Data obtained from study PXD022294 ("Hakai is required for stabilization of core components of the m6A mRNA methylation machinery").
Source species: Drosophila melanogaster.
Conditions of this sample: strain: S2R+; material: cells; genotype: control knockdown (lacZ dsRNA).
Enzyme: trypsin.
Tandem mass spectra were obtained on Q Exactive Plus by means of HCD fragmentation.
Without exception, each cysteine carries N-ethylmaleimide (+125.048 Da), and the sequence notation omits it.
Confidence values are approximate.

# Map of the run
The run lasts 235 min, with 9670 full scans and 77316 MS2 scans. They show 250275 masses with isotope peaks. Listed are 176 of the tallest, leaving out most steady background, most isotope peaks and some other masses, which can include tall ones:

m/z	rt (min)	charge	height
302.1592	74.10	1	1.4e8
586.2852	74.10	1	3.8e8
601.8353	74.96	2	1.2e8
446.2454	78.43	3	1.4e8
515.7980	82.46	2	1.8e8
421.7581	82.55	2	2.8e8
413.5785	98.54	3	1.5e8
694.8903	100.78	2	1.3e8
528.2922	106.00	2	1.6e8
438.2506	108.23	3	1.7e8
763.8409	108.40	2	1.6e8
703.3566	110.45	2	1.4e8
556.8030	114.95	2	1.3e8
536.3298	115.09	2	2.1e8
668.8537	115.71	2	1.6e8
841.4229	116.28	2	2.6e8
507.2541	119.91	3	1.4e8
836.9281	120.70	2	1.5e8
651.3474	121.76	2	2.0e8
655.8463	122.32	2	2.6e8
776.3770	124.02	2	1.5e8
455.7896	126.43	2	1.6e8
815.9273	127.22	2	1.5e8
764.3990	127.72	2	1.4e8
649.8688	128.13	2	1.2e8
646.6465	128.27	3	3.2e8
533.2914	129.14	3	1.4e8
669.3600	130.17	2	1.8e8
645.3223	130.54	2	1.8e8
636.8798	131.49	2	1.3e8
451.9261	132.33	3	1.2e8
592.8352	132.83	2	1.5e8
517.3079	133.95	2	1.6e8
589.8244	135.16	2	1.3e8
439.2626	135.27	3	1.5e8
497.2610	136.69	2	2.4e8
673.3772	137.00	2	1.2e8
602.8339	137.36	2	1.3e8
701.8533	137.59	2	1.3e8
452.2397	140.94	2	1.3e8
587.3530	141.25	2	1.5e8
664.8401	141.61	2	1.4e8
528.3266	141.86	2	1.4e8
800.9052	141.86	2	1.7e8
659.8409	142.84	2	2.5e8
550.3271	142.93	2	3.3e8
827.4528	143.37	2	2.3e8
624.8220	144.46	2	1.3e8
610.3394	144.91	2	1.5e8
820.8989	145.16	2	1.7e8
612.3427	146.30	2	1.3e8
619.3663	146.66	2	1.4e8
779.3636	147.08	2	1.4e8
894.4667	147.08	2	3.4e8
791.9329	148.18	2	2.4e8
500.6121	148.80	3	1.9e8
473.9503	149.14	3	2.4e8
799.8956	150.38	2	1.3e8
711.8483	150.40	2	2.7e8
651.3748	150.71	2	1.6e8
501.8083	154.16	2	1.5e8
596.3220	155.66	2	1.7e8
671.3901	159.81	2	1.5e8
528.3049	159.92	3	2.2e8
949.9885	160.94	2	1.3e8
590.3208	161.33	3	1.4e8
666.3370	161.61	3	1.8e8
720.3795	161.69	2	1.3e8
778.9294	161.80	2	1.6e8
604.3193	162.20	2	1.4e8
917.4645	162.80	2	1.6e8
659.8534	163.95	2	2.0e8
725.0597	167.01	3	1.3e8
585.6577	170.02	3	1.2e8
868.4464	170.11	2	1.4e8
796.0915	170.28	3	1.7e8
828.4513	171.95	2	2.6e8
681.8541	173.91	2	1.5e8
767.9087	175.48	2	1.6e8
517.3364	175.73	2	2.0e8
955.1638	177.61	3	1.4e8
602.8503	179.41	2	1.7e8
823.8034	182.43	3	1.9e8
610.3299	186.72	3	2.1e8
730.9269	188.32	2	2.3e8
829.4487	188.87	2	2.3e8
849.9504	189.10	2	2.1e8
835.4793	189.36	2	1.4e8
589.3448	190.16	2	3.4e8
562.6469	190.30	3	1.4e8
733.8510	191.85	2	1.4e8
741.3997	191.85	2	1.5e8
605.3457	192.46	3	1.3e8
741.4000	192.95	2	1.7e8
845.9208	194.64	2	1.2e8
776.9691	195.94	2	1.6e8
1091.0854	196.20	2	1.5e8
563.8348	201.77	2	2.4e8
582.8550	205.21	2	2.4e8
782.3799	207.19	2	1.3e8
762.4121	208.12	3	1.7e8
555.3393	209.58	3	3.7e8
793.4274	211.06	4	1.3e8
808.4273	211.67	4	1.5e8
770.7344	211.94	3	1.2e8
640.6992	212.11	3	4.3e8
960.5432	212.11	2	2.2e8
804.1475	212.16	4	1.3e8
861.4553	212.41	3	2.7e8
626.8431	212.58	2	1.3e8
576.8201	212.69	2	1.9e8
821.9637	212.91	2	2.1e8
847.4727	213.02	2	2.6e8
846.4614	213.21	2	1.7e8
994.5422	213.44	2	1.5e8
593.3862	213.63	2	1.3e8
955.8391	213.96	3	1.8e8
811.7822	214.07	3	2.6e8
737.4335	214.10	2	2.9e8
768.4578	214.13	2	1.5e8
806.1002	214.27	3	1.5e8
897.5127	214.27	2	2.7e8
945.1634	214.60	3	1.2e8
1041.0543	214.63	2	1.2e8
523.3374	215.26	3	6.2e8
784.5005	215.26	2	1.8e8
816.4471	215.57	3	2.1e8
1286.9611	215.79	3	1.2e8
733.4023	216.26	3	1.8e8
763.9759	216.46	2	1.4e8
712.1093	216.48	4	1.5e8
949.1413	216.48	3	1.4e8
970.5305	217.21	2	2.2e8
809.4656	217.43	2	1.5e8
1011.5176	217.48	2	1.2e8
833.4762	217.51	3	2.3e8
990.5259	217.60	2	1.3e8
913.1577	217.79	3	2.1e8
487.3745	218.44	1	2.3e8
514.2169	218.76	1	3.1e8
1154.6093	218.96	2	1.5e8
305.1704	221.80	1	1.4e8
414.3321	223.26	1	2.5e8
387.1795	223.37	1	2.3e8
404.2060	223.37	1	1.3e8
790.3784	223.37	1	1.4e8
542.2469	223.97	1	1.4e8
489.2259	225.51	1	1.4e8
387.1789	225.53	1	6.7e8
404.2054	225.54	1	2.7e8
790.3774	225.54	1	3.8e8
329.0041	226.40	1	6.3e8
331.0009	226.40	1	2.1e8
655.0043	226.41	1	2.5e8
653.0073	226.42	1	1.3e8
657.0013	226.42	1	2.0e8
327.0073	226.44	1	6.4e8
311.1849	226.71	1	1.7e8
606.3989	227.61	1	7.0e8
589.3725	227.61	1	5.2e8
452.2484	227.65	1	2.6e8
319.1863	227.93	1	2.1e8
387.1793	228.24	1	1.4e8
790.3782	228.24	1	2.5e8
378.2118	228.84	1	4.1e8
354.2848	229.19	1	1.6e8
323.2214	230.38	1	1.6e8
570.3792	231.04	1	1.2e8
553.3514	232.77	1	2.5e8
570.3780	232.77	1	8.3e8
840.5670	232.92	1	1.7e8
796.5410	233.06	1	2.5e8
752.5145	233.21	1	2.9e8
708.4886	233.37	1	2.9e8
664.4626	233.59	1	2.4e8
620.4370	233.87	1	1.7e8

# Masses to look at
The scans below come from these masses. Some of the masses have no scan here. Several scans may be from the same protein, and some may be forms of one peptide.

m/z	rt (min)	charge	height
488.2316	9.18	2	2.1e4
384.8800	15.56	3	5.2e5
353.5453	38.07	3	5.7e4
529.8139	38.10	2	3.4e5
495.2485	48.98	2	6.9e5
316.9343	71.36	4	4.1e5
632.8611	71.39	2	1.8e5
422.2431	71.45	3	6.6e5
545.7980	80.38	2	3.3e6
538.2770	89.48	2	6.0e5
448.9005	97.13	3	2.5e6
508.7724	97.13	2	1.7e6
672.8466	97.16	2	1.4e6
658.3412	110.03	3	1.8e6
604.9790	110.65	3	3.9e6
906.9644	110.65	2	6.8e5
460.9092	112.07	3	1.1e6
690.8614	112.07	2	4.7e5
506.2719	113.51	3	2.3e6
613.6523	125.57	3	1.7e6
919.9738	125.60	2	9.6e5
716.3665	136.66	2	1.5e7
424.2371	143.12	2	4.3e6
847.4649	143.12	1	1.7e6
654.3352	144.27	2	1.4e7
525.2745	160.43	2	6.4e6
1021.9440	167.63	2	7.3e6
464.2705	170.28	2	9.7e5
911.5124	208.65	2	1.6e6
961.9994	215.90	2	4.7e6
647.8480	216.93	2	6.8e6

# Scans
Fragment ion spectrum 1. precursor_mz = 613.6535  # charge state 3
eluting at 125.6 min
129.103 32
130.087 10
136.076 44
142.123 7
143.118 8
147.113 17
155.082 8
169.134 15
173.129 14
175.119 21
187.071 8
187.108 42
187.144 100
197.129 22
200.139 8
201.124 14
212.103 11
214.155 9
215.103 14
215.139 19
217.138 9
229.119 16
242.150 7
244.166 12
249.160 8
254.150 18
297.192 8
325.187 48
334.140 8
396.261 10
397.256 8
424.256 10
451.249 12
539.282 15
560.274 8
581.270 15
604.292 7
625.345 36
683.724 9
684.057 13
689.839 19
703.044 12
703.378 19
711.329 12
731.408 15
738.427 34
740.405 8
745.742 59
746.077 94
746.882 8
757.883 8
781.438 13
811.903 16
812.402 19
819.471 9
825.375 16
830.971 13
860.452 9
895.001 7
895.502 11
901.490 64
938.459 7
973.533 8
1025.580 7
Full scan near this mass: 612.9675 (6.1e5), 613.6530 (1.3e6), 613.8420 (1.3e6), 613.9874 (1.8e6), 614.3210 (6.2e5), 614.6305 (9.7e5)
Hits: {"[+26.0157]-LGQVDGDNIYINNHLK": 0.90}
Identified fragments: y1 147.113 | y3 397.256 | y5 625.345 | y6 738.427 | y7 901.490 | y7++ 451.249 | y13++ 757.883 | b2 197.129 | b3 325.187 | b4 424.256 | b5 539.282 | b7 711.329 | b8 825.375 | b9 938.459 | y1-H2O 129.103 | y1-NH3 130.087 | a2 169.134 | a3 297.192 | a4 396.261 | imm(Y) 136.076

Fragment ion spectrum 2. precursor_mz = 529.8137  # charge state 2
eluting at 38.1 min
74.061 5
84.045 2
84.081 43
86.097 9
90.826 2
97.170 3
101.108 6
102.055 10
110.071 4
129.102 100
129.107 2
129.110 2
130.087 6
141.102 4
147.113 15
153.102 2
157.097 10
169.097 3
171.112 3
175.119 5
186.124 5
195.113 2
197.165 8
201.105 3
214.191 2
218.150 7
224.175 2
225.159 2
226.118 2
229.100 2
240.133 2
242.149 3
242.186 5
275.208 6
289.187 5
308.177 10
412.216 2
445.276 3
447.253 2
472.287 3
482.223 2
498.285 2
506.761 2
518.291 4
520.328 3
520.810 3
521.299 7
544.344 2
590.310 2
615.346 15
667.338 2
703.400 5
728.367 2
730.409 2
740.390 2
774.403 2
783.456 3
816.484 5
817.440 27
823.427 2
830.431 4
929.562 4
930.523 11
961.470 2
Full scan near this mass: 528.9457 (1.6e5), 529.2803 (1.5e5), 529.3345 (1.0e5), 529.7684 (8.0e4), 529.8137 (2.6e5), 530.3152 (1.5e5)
Hits: {"KISGEVGVAAK": 0.99}
Identified fragments: y1 147.113 | y2 218.150 | y3 289.187 | y5 445.276 | y6 544.344 | y8 730.409 | y9 817.440 | y10 930.523 | b2 242.186 | y1-H2O 129.102 | y1-NH3 130.087 | b2-H2O 224.175 | b2-NH3 225.159 | a1 101.108 | a2 214.191 | prec-H2O++ 520.810 | prec-NH3++ 521.299 | internal VAA 242.149 | imm(E-H2O) 84.045 | imm(K-NH3) 84.081 | imm(L/I) 86.097 | imm(E) 102.055
Probably mixed in: KLIIEADKK (2+, m/z 529.33): y2 275.208 | y5 590.310 | y6 703.400 | b7 783.456 | y7 816.484 | y8 929.562

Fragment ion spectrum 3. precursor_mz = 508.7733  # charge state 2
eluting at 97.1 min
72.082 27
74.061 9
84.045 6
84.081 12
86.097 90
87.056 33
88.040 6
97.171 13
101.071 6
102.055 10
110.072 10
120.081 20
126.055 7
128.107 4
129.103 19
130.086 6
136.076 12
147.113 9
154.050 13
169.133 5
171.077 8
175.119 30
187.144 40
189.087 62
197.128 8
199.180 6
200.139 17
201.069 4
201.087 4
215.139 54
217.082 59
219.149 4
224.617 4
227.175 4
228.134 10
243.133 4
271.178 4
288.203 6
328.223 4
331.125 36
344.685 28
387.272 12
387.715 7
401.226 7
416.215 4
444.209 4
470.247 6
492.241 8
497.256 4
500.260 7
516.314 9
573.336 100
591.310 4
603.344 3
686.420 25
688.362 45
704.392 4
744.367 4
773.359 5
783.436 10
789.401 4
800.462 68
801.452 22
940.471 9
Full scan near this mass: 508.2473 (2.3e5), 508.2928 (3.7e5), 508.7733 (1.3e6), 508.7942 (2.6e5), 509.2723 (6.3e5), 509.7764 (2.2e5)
Hits: {"SENLGEVLR": 0.99}
Identified fragments: y1 175.119 | y2 288.203 | y3 387.272 | y4 516.314 | y5 573.336 | y6 686.420 | y7 800.462 | b2 217.082 | b3 331.125 | b4 444.209 | y2-NH3 271.178 | y7-NH3 783.436 | a2 189.087 | a4 416.215 | prec-NH3++ 500.260 | internal NL-CO 200.139 | internal NL 228.134 | imm(V) 72.082 | imm(E-H2O) 84.045 | imm(L/I) 86.097 | imm(N) 87.056 | imm(E) 102.055
Probably mixed in: TLLPVETSR (2+, m/z 508.29): b2 215.139 | b3 328.223 | y4 492.241 | y5 591.310 | y6 688.362 | y7 801.452

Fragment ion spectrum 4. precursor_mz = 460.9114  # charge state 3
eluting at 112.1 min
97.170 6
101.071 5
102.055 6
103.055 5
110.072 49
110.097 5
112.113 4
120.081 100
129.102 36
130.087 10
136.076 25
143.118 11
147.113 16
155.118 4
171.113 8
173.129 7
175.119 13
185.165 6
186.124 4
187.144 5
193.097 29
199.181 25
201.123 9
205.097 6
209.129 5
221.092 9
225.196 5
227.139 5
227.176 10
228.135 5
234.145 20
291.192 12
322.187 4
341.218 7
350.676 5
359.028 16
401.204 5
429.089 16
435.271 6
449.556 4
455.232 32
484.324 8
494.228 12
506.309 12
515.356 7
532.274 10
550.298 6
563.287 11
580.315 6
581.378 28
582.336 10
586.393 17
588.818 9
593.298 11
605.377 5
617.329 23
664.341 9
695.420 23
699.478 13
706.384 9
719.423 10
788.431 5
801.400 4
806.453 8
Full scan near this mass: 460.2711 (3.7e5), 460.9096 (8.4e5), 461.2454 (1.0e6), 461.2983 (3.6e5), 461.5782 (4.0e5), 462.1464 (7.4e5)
Hits: {"FGINDKIVMESK": 0.99}
Identified fragments: y1 147.113 | y2 234.145 | y4 494.228 | y5 593.298 | y6 706.384 | y9++ 532.274 | y10++ 588.818 | y11++ 617.329 | b2 205.097 | b7 788.431 | y1-H2O 129.102 | y1-NH3 130.087 | prec-NH3+++ 455.232 | imm(E) 102.055 | imm(F) 120.081

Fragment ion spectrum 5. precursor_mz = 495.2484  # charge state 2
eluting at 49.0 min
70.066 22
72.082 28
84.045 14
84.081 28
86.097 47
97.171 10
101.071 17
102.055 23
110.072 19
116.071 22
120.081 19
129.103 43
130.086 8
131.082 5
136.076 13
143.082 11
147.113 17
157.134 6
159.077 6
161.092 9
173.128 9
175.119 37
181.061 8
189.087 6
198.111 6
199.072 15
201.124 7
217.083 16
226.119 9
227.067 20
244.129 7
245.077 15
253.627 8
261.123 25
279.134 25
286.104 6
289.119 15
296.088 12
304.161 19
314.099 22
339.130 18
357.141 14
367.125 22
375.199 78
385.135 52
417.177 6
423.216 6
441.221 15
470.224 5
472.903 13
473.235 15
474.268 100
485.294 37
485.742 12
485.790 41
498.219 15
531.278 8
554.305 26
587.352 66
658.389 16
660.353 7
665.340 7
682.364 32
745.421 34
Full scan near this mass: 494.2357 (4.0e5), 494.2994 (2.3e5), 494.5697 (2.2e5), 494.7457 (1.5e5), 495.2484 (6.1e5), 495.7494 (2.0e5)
Hits: {"EDSALVAER": 0.99}
Identified fragments: y1 175.119 | y2 304.161 | y3 375.199 | y4 474.268 | y5 587.352 | y6 658.389 | y7 745.421 | b2 245.077 | b2-H2O 227.067 | b3-H2O 314.099 | b4-H2O 385.135 | b5-H2O 498.219 | a1 102.055 | a2 217.083 | internal SA-CO 131.082 | internal SA 159.077 | imm(V) 72.082 | imm(E-H2O) 84.045 | imm(L/I) 86.097

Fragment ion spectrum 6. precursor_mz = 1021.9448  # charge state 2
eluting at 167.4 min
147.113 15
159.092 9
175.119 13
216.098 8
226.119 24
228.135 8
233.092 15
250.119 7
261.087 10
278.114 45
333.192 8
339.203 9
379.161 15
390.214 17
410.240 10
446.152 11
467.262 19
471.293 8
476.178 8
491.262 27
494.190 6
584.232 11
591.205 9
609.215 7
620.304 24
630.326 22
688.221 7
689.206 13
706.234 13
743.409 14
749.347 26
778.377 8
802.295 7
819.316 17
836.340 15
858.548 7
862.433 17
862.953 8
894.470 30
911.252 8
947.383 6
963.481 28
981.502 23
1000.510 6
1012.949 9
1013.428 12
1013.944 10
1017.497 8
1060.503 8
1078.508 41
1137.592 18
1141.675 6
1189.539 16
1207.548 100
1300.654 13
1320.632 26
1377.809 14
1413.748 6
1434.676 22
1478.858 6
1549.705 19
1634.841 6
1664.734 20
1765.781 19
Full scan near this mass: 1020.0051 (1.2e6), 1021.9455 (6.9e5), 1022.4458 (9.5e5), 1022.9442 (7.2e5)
Hits: {"YNTDDNIEDTLEETGWK": 0.99}
Identified fragments: y1 147.113 | y2 333.192 | y3 390.214 | y4 491.262 | y5 620.304 | y6 749.347 | y7 862.433 | y8 963.481 | y9 1078.508 | y10 1207.548 | y11 1320.632 | y12 1434.676 | y13 1549.705 | y14 1664.734 | y15 1765.781 | b2 278.114 | b3 379.161 | b4 494.190 | b5 609.215 | b7 836.340 | y9-H2O 1060.503 | y10-H2O 1189.539 | b2-NH3 261.087 | b4-H2O 476.178 | b5-H2O 591.205 | b6-NH3 706.234 | b7-NH3 819.316 | b8-H2O 947.383 | a2 250.119 | prec-H2O++ 1012.949 | prec-NH3++ 1013.428 | internal NT 216.098 | internal NI 228.135 | internal NTDD 446.152 | imm(W) 159.092

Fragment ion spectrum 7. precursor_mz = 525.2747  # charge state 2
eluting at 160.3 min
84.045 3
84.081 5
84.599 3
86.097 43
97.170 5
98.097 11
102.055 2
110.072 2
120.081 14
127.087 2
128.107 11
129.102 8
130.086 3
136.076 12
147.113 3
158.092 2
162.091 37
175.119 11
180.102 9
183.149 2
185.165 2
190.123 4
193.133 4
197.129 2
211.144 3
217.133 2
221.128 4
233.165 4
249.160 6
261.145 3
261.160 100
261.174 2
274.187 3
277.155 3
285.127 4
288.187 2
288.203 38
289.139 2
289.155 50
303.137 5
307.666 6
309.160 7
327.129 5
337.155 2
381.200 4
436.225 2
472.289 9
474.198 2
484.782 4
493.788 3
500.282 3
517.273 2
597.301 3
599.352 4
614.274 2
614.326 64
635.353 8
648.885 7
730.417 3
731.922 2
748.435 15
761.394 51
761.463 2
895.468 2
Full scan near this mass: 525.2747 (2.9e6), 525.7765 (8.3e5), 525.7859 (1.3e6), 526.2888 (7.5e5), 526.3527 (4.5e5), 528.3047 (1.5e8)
Hits: no confident match

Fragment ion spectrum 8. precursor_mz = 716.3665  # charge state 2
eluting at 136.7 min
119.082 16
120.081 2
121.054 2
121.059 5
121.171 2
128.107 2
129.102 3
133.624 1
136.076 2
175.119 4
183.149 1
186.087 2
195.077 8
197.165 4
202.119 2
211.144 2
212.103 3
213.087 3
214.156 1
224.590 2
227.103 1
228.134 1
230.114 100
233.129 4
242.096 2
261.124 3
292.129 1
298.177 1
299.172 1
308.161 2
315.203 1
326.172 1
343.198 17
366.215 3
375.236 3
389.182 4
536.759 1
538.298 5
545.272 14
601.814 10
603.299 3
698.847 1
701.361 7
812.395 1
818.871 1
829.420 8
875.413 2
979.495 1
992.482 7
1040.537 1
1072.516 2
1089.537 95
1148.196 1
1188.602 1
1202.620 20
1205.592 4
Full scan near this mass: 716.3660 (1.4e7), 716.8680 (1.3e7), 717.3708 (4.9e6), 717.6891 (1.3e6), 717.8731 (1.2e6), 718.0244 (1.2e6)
Hits: {"TQLPYQYYSLR": 0.99}
Identified fragments: y1 175.119 | y3 375.236 | y4 538.298 | y5 701.361 | y6 829.420 | y7 992.482 | y8 1089.537 | y8++ 545.272 | y9 1202.620 | y9++ 601.814 | b2 230.114 | b3 343.198 | y6-NH3 812.395 | y8-NH3 1072.516 | y8-NH3++ 536.759 | b2-H2O 212.103 | b2-NH3 213.087 | b3-NH3 326.172 | a2 202.119 | a3 315.203 | internal LP-CO 183.149 | internal LP 211.144 | internal PY-CO 233.129 | internal PY 261.124 | internal YQ 292.129 | internal PYQ 389.182 | imm(Y) 136.076

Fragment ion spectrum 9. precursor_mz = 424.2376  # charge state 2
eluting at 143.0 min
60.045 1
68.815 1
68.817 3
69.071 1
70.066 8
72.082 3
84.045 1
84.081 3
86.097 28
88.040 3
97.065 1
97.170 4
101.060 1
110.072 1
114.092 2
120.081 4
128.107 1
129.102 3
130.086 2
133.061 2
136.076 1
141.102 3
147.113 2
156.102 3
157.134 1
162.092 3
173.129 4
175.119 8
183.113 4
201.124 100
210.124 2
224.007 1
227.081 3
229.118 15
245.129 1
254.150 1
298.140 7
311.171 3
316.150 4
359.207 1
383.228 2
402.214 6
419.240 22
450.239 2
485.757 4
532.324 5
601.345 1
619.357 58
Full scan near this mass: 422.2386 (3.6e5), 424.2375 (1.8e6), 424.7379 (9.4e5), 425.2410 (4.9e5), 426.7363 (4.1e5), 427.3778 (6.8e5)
Hits: {"DISLPFR": 0.90}
Identified fragments: y1 175.119 | y3 419.240 | y4 532.324 | y5 619.357 | b2 229.118 | b3 316.150 | y3-NH3 402.214 | y5-H2O 601.345 | b3-H2O 298.140 | a1 88.040 | a2 201.124 | internal PF 245.129 | imm(S) 60.045 | imm(P) 70.066 | imm(L/I) 86.097 | imm(F) 120.081

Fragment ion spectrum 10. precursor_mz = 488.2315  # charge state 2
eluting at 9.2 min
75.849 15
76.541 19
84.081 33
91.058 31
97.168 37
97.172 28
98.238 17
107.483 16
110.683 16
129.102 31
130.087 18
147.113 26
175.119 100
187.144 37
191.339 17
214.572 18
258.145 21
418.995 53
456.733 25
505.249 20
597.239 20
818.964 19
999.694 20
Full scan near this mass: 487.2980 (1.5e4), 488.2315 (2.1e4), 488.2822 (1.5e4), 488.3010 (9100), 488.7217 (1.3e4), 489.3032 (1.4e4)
Hits: unassigned

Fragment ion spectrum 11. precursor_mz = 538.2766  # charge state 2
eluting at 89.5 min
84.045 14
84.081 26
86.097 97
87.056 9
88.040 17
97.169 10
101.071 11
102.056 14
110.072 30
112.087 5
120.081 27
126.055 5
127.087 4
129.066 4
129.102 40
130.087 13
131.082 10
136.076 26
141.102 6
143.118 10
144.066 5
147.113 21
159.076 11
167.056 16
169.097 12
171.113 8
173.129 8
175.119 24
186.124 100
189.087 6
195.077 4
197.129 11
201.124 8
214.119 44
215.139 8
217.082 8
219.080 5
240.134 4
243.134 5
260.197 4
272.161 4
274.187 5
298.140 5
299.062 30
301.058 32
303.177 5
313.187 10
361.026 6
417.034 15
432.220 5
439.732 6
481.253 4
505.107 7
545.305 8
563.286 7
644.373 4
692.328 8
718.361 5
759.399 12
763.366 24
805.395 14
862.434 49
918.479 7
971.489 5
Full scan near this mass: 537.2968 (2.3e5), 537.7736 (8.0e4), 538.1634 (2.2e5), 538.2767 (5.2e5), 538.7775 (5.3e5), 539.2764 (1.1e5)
Hits: not identified

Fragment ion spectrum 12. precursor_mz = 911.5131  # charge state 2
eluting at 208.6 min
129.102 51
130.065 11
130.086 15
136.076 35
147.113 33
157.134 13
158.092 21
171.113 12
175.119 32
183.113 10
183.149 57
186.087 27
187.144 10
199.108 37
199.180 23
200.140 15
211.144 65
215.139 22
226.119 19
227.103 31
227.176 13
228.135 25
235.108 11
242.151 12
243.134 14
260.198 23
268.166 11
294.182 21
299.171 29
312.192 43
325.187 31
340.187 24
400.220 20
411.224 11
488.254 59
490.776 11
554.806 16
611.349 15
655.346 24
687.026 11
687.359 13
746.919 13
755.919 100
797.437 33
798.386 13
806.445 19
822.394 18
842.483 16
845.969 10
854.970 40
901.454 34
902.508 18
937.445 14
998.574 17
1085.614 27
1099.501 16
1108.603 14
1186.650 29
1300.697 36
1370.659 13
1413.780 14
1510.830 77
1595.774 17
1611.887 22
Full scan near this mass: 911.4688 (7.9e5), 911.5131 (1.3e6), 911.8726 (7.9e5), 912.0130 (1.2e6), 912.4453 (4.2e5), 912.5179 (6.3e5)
Hits: {"IPTPLNTSGVQLICLK": 0.99}
Identified fragments: y1 147.113 | y2 260.198 | y3 488.254 | y6 842.483 | y8 998.574 | y9 1085.614 | y10 1186.650 | y11 1300.697 | y12 1413.780 | y13 1510.830 | y13++ 755.919 | y14 1611.887 | y14++ 806.445 | y15++ 854.970 | b2 211.144 | b3 312.192 | b11 1108.603 | y1-H2O 129.102 | y1-NH3 130.086 | y13-H2O++ 746.919 | y14-H2O++ 797.437 | y15-H2O++ 845.969 | b3-H2O 294.182 | a2 183.149 | prec-H2O++ 902.508 | internal PT-CO 171.113 | internal PT 199.108 | internal LI-CO 199.180 | internal LN-CO 200.140 | internal LI 227.176 | internal LN 228.135 | internal QL 242.151 | internal PLN 325.187

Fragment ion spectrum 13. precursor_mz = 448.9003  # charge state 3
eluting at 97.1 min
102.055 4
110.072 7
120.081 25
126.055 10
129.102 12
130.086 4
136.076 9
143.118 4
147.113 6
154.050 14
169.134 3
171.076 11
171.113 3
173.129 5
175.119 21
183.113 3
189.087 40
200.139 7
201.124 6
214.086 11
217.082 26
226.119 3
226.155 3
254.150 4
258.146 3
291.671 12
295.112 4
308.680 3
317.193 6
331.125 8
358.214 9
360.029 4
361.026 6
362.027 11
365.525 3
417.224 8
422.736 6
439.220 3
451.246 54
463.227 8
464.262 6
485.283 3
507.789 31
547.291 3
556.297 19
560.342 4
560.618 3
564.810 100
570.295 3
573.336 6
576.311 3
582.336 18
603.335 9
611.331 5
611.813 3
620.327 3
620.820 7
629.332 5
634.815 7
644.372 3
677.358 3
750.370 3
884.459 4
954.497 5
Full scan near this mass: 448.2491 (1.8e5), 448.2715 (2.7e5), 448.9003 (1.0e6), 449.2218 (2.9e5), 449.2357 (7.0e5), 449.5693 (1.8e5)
Against scan 3, the neutral mass is about 328.15 Da heavier. Shared peaks include scan 3's b2, b3 and y1.
Hits: {"SENLGEVLRGDR": 0.99}
Identified fragments: y1 175.119 | y5++ 308.680 | y6++ 358.214 | y7++ 422.736 | y8++ 451.246 | y9++ 507.789 | y10++ 564.810 | y11++ 629.332 | b2 217.082 | b3 331.125 | y8-NH3 884.459 | y10-NH3++ 556.297 | y11-H2O++ 620.327 | y11-NH3++ 620.820 | a2 189.087 | internal LG-CO 143.118 | internal LG 171.113 | imm(E) 102.055

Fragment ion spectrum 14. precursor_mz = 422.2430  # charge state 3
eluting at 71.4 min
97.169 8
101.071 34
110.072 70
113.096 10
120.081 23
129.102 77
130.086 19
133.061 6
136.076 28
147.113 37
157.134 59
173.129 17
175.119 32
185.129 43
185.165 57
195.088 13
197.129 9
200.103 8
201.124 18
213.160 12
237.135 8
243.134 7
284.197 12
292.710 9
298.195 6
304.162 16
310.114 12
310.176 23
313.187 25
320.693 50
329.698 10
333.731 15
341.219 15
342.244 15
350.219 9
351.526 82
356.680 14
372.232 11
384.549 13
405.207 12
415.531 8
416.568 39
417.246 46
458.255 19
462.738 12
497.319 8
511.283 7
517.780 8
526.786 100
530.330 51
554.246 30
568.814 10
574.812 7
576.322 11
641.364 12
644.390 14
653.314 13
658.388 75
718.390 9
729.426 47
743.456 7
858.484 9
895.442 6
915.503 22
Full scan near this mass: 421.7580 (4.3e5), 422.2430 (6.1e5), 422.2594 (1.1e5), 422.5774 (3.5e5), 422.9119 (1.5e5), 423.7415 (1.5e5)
Hits: {"LVHGDVFRPPK": 0.99}
Identified fragments: y1 147.113 | y3 341.219 | y4 497.319 | y5 644.390 | y6 743.456 | y6++ 372.232 | y7 858.484 | y8 915.503 | y8++ 458.255 | y9++ 526.786 | y9+++ 351.526 | y10++ 576.322 | y10+++ 384.549 | b2 213.160 | b3 350.219 | b9++ 511.283 | y1-H2O 129.102 | y1-NH3 130.086 | y9-H2O++ 517.780 | a2 185.165 | prec-NH3+++ 416.568 | internal HGD 310.114 | imm(H) 110.072 | imm(F) 120.081
Probably mixed in: LAQIIER (2+, m/z 421.76): y1 175.119 | b2 185.129 | y2 304.162 | b3 313.187 | y3 417.246 | y4 530.330 | y5 658.388 | y6 729.426

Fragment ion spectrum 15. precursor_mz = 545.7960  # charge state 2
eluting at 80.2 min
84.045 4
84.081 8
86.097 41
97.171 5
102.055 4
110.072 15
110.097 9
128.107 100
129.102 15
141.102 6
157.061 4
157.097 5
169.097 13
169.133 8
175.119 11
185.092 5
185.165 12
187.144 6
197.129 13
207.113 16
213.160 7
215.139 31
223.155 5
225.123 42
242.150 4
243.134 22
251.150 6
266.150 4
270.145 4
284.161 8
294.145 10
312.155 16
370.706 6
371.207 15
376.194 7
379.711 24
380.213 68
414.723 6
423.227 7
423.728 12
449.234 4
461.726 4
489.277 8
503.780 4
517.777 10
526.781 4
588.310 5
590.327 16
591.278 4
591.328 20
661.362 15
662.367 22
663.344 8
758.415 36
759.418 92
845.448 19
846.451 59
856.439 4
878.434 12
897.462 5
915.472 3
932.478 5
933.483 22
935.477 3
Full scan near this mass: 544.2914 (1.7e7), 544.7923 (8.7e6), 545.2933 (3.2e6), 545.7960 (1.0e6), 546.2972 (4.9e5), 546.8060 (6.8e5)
Hits: {"IVNTPYEVR": 0.80}
Identified fragments: y1 175.119 | y5 663.344 | y7 878.434 | b2 213.160 | a2 185.165 | imm(E-H2O) 84.045 | imm(L/I) 86.097 | imm(E) 102.055

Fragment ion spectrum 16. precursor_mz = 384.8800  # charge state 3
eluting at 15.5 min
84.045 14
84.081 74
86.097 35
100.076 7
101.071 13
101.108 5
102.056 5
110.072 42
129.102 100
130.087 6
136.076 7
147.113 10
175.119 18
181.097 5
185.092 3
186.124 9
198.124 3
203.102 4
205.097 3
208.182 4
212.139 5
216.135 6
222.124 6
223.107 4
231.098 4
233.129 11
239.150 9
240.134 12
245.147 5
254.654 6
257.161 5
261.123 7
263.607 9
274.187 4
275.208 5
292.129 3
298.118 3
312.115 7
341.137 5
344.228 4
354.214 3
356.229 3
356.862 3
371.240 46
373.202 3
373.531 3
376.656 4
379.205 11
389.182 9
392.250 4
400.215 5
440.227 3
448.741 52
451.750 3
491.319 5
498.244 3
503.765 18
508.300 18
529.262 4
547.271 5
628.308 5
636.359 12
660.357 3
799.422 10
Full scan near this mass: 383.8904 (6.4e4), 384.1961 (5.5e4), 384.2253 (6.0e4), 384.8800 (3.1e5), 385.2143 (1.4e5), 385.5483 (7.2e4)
Hits: {"KQPYQHPVR": 0.99}
Identified fragments: y1 175.119 | y2 274.187 | y3 371.240 | y3++ 186.124 | y4 508.300 | y4++ 254.654 | y5 636.359 | y6 799.422 | y6++ 400.215 | y7++ 448.741 | b2 257.161 | b3 354.214 | b7++ 440.227 | b2-H2O 239.150 | b2-NH3 240.134 | b5-NH3 628.308 | a1 101.108 | prec-NH3+++ 379.205 | internal QPY 389.182 | imm(Q-NH3) 84.045 | imm(K-NH3) 84.081 | imm(Q) 101.071 | imm(H) 110.072 | imm(Y) 136.076

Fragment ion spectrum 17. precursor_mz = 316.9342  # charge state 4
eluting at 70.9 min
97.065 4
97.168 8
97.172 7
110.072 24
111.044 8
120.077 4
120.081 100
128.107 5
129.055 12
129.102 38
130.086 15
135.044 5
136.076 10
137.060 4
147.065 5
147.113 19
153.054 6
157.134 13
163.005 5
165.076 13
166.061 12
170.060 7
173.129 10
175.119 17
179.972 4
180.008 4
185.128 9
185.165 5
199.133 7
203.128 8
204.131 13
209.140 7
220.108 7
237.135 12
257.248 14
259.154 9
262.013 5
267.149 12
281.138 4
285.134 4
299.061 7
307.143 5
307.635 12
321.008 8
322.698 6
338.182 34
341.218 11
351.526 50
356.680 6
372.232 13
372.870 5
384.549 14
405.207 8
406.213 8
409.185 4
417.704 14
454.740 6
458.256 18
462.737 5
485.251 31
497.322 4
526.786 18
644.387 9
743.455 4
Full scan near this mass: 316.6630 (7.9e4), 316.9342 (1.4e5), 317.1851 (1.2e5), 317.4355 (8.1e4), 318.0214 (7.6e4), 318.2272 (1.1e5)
Same neutral mass as scan 14, at another charge. The peaks in common include scan 14's y4, y5, y6, y6++, y8++, y9++, y9+++ and y10+++.
Hits: {"LVHGDVFRPPK": 0.99}
Identified fragments: y1 147.113 | y3 341.218 | y4 497.322 | y5 644.387 | y5++ 322.698 | y6 743.455 | y6++ 372.232 | y8++ 458.256 | y9++ 526.786 | y9+++ 351.526 | y10+++ 384.549 | y1-H2O 129.102 | y1-NH3 130.086 | a2 185.165 | internal VHGD 409.185 | imm(H) 110.072 | imm(F) 120.081

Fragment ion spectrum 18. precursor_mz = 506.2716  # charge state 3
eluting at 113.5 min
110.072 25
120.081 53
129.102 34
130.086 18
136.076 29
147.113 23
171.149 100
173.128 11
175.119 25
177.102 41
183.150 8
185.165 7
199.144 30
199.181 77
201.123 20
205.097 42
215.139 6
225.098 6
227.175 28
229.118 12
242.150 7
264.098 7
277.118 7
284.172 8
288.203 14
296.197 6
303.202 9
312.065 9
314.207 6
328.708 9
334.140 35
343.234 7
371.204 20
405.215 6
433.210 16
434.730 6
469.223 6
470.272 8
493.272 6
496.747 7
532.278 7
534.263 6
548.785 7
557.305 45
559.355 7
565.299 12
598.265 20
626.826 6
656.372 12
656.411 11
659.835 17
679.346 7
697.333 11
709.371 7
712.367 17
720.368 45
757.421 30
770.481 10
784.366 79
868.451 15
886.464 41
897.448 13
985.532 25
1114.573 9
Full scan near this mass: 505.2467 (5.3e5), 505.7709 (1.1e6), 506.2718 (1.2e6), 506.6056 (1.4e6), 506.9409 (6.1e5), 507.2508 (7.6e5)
Hits: {"VVGFEVETVSVSHK": 0.99}
Identified fragments: y1 147.113 | y2 284.172 | y3 371.204 | y4 470.272 | y5 557.305 | y6 656.372 | y7 757.421 | y8 886.464 | y9 985.532 | y9++ 493.272 | y10 1114.573 | y12++ 659.835 | y13++ 709.371 | b2 199.144 | b5 532.278 | y1-H2O 129.102 | y1-NH3 130.086 | y3-H2O++ 177.102 | y8-H2O 868.451 | y8-H2O++ 434.730 | y10-H2O++ 548.785 | a2 171.149 | internal TV-CO 173.128 | internal TV 201.123 | internal GF 205.097 | internal SH 225.098 | internal EV 229.118 | internal FE 277.118 | internal GFE 334.140 | internal VGFE 433.210 | imm(H) 110.072 | imm(F) 120.081

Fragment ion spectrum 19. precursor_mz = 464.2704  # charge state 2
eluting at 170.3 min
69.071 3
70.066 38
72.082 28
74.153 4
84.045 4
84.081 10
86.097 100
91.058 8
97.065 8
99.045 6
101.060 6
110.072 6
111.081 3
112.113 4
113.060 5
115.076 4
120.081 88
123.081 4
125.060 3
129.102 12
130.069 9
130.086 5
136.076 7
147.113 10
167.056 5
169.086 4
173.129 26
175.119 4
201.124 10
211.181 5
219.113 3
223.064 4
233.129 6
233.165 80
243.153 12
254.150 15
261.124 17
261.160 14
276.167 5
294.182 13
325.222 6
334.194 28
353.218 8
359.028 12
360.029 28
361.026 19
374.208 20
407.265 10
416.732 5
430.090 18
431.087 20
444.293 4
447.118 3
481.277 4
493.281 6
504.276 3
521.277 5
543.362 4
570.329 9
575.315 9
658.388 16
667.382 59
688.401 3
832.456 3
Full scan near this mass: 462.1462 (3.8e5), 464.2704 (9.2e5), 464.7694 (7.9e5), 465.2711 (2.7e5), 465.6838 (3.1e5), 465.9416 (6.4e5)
Hits: {"FLPYLFK": 0.80}
Identified fragments: y1 147.113 | y2 294.182 | y3 407.265 | y4 570.329 | y5 667.382 | y5++ 334.194 | b2 261.160 | b4 521.277 | y1-H2O 129.102 | y1-NH3 130.086 | b2-H2O 243.153 | a2 233.165 | a4 493.281 | internal PY-CO 233.129 | internal PY 261.124 | internal LPY 374.208 | imm(P) 70.066 | imm(K-NH3) 84.081 | imm(L/I) 86.097 | imm(F) 120.081 | imm(Y) 136.076

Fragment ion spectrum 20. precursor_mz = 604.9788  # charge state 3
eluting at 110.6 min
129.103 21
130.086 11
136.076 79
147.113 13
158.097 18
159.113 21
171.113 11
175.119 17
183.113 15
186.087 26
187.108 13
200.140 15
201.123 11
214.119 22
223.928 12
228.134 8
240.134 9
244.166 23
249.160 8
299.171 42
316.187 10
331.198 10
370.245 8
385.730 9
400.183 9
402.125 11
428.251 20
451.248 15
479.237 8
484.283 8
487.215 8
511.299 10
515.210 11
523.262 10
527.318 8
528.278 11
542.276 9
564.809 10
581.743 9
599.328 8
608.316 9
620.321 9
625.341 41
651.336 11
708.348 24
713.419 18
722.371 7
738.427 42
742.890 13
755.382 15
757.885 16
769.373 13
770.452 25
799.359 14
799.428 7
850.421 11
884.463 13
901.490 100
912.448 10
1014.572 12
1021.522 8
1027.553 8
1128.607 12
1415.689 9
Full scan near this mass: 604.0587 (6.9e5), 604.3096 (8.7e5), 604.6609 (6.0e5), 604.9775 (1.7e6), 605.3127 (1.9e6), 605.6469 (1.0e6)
Against scan 1, the neutral mass is about 26.02 Da lighter. Shared peaks include scan 1's y1, y5, y6, y7, y7++ and y13++. Shifted by that mass: that scan's b3 to 299.171, b8 to 799.359, b9 to 912.448.
Hits: {"LGQVDGDNIYINNHLK": 0.99}
Identified fragments: y1 147.113 | y4 511.299 | y5 625.341 | y6 738.427 | y7 901.490 | y7++ 451.248 | y8 1014.572 | y9 1128.607 | y9++ 564.809 | y12 1415.689 | y12++ 708.348 | y13++ 757.885 | y15++ 850.421 | b2 171.113 | b3 299.171 | b8 799.359 | b9 912.448 | y1-H2O 129.103 | y1-NH3 130.086 | y5-NH3 608.316 | y7-NH3 884.463 | internal GQ 186.087 | internal QV-CO 200.140 | internal QV 228.134 | internal GQVD 400.183 | internal DGDN 402.125 | internal INNH 479.237 | imm(Y) 136.076

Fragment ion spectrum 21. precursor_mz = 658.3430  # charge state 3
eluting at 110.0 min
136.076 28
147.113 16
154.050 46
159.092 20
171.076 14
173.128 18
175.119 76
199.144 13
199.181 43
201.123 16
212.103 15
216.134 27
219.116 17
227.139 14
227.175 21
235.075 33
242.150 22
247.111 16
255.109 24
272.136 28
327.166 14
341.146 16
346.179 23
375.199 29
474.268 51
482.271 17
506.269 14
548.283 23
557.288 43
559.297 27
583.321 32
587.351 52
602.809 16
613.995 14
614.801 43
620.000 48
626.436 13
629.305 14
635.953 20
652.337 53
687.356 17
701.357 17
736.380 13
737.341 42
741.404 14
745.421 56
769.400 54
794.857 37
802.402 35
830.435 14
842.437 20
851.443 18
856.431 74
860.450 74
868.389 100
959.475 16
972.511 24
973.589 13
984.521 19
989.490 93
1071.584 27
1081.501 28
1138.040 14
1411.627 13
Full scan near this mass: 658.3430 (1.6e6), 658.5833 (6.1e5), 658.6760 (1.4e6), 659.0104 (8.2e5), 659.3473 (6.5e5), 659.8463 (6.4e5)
Relative to scan 5, this peptide measures about 983.52 Da heavier. Shared peaks include that scan's y1, y3, y4, y5 and y7.
Hits: {"DRPLTWSKEDSALVAER": 0.99}
Identified fragments: y1 175.119 | y3 375.199 | y4 474.268 | y5 587.351 | y7 745.421 | y8 860.450 | y9 989.490 | y10++ 559.297 | y11++ 602.809 | y15++ 851.443 | y16+++ 620.000 | b2 272.136 | b4 482.271 | b5 583.321 | b6 769.400 | b7 856.431 | b8 984.521 | b9++ 557.288 | b10++ 614.801 | y8-H2O 842.437 | b2-NH3 255.109 | b9-H2O++ 548.283 | a6 741.404 | prec-H2O+++ 652.337 | internal SK 216.134 | imm(W) 159.092

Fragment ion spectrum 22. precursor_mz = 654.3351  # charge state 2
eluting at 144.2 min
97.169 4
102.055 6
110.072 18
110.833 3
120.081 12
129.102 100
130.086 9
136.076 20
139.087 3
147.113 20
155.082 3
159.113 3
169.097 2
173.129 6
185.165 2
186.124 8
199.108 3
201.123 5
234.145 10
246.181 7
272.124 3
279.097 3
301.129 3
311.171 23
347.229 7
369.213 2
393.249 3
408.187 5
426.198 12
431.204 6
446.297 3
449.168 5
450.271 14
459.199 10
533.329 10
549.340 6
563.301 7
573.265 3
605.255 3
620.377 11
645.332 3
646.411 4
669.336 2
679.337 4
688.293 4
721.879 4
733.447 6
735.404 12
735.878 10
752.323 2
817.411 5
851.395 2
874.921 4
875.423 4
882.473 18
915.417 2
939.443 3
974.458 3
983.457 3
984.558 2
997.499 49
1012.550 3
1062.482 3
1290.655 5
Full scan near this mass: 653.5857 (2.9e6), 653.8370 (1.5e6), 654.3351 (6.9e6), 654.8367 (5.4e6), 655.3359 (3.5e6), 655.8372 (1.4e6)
Hits: {"TNLGQNM[+15.9949]SISVK": 0.55}
Identified fragments: y1 147.113 | y2 246.181 | y4 446.297 | y5 533.329 | b10 1062.482 | y1-H2O 129.102 | y1-NH3 130.086 | b3-H2O 311.171 | prec-H2O++ 645.332

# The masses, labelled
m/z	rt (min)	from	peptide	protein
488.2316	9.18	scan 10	not assigned	-
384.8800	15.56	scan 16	KQPYQHPVR	TM9SF4
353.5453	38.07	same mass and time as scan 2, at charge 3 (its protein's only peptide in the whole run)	KISGEVGVAAK	EloA (rests on one peptide)
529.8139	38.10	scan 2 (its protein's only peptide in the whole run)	KISGEVGVAAK	EloA (rests on one peptide)
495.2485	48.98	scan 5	EDSALVAER	TM9SF4
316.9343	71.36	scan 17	LVHGDVFRPPK	TM9SF4
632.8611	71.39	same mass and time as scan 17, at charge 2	LVHGDVFRPPK	TM9SF4
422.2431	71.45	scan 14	LVHGDVFRPPK	TM9SF4
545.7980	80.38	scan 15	IVNTPYEVR (uncertain)	TM9SF4, if the peptide is right
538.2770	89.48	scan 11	not assigned	-
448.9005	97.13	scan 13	SENLGEVLRGDR	TM9SF4
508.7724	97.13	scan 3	SENLGEVLR	TM9SF4
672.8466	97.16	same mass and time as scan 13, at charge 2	SENLGEVLRGDR	TM9SF4
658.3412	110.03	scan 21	DRPLTWSKEDSALVAER	TM9SF4
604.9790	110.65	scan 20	LGQVDGDNIYINNHLK	TM9SF4
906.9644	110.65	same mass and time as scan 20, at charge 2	LGQVDGDNIYINNHLK	TM9SF4
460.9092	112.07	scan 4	FGINDKIVMESK	AP-2mu
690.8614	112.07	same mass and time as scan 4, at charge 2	FGINDKIVMESK	AP-2mu
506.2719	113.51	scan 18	VVGFEVETVSVSHK	TM9SF4
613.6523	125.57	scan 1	[+26.0157]-LGQVDGDNIYINNHLK	TM9SF4
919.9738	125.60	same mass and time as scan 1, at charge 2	[+26.0157]-LGQVDGDNIYINNHLK	TM9SF4
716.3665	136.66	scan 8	TQLPYQYYSLR	TM9SF4
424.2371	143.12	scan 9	DISLPFR	AP-2mu
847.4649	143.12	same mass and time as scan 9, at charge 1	DISLPFR	AP-2mu
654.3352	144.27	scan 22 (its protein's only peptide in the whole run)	TNLGQNM[+15.9949]SISVK (uncertain)	FI19482p1 (H8F4Q3), if the peptide is right (rests on one peptide)
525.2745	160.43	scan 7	not assigned	-
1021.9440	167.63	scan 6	YNTDDNIEDTLEETGWK	TM9SF4
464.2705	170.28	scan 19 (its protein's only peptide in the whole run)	FLPYLFK (uncertain)	CBP, if the peptide is right (rests on one peptide)
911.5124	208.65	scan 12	IPTPLNTSGVQLICLK	AP-2mu
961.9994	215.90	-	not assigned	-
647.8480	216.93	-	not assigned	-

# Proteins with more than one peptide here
- Scans 1, 3, 5, 6, 8, 13, 14, 16, 17, 18, 20 and 21: 10 peptides of Transmembrane 9 superfamily member (TM9SF4, Q9V3N6). These scans cover residues 54-64, 77-88, 112-128, 165-180, 195-208, 300-327 and 462-470 of its 630 residues. Scan 15 may belong here too.
- Scans 4, 9 and 12: 3 peptides of Adaptor protein complex 2, mu subunit, isoform A (AP-2mu, O62530). These scans cover residues 212-223, 284-290 and 326-341 of its 437 residues.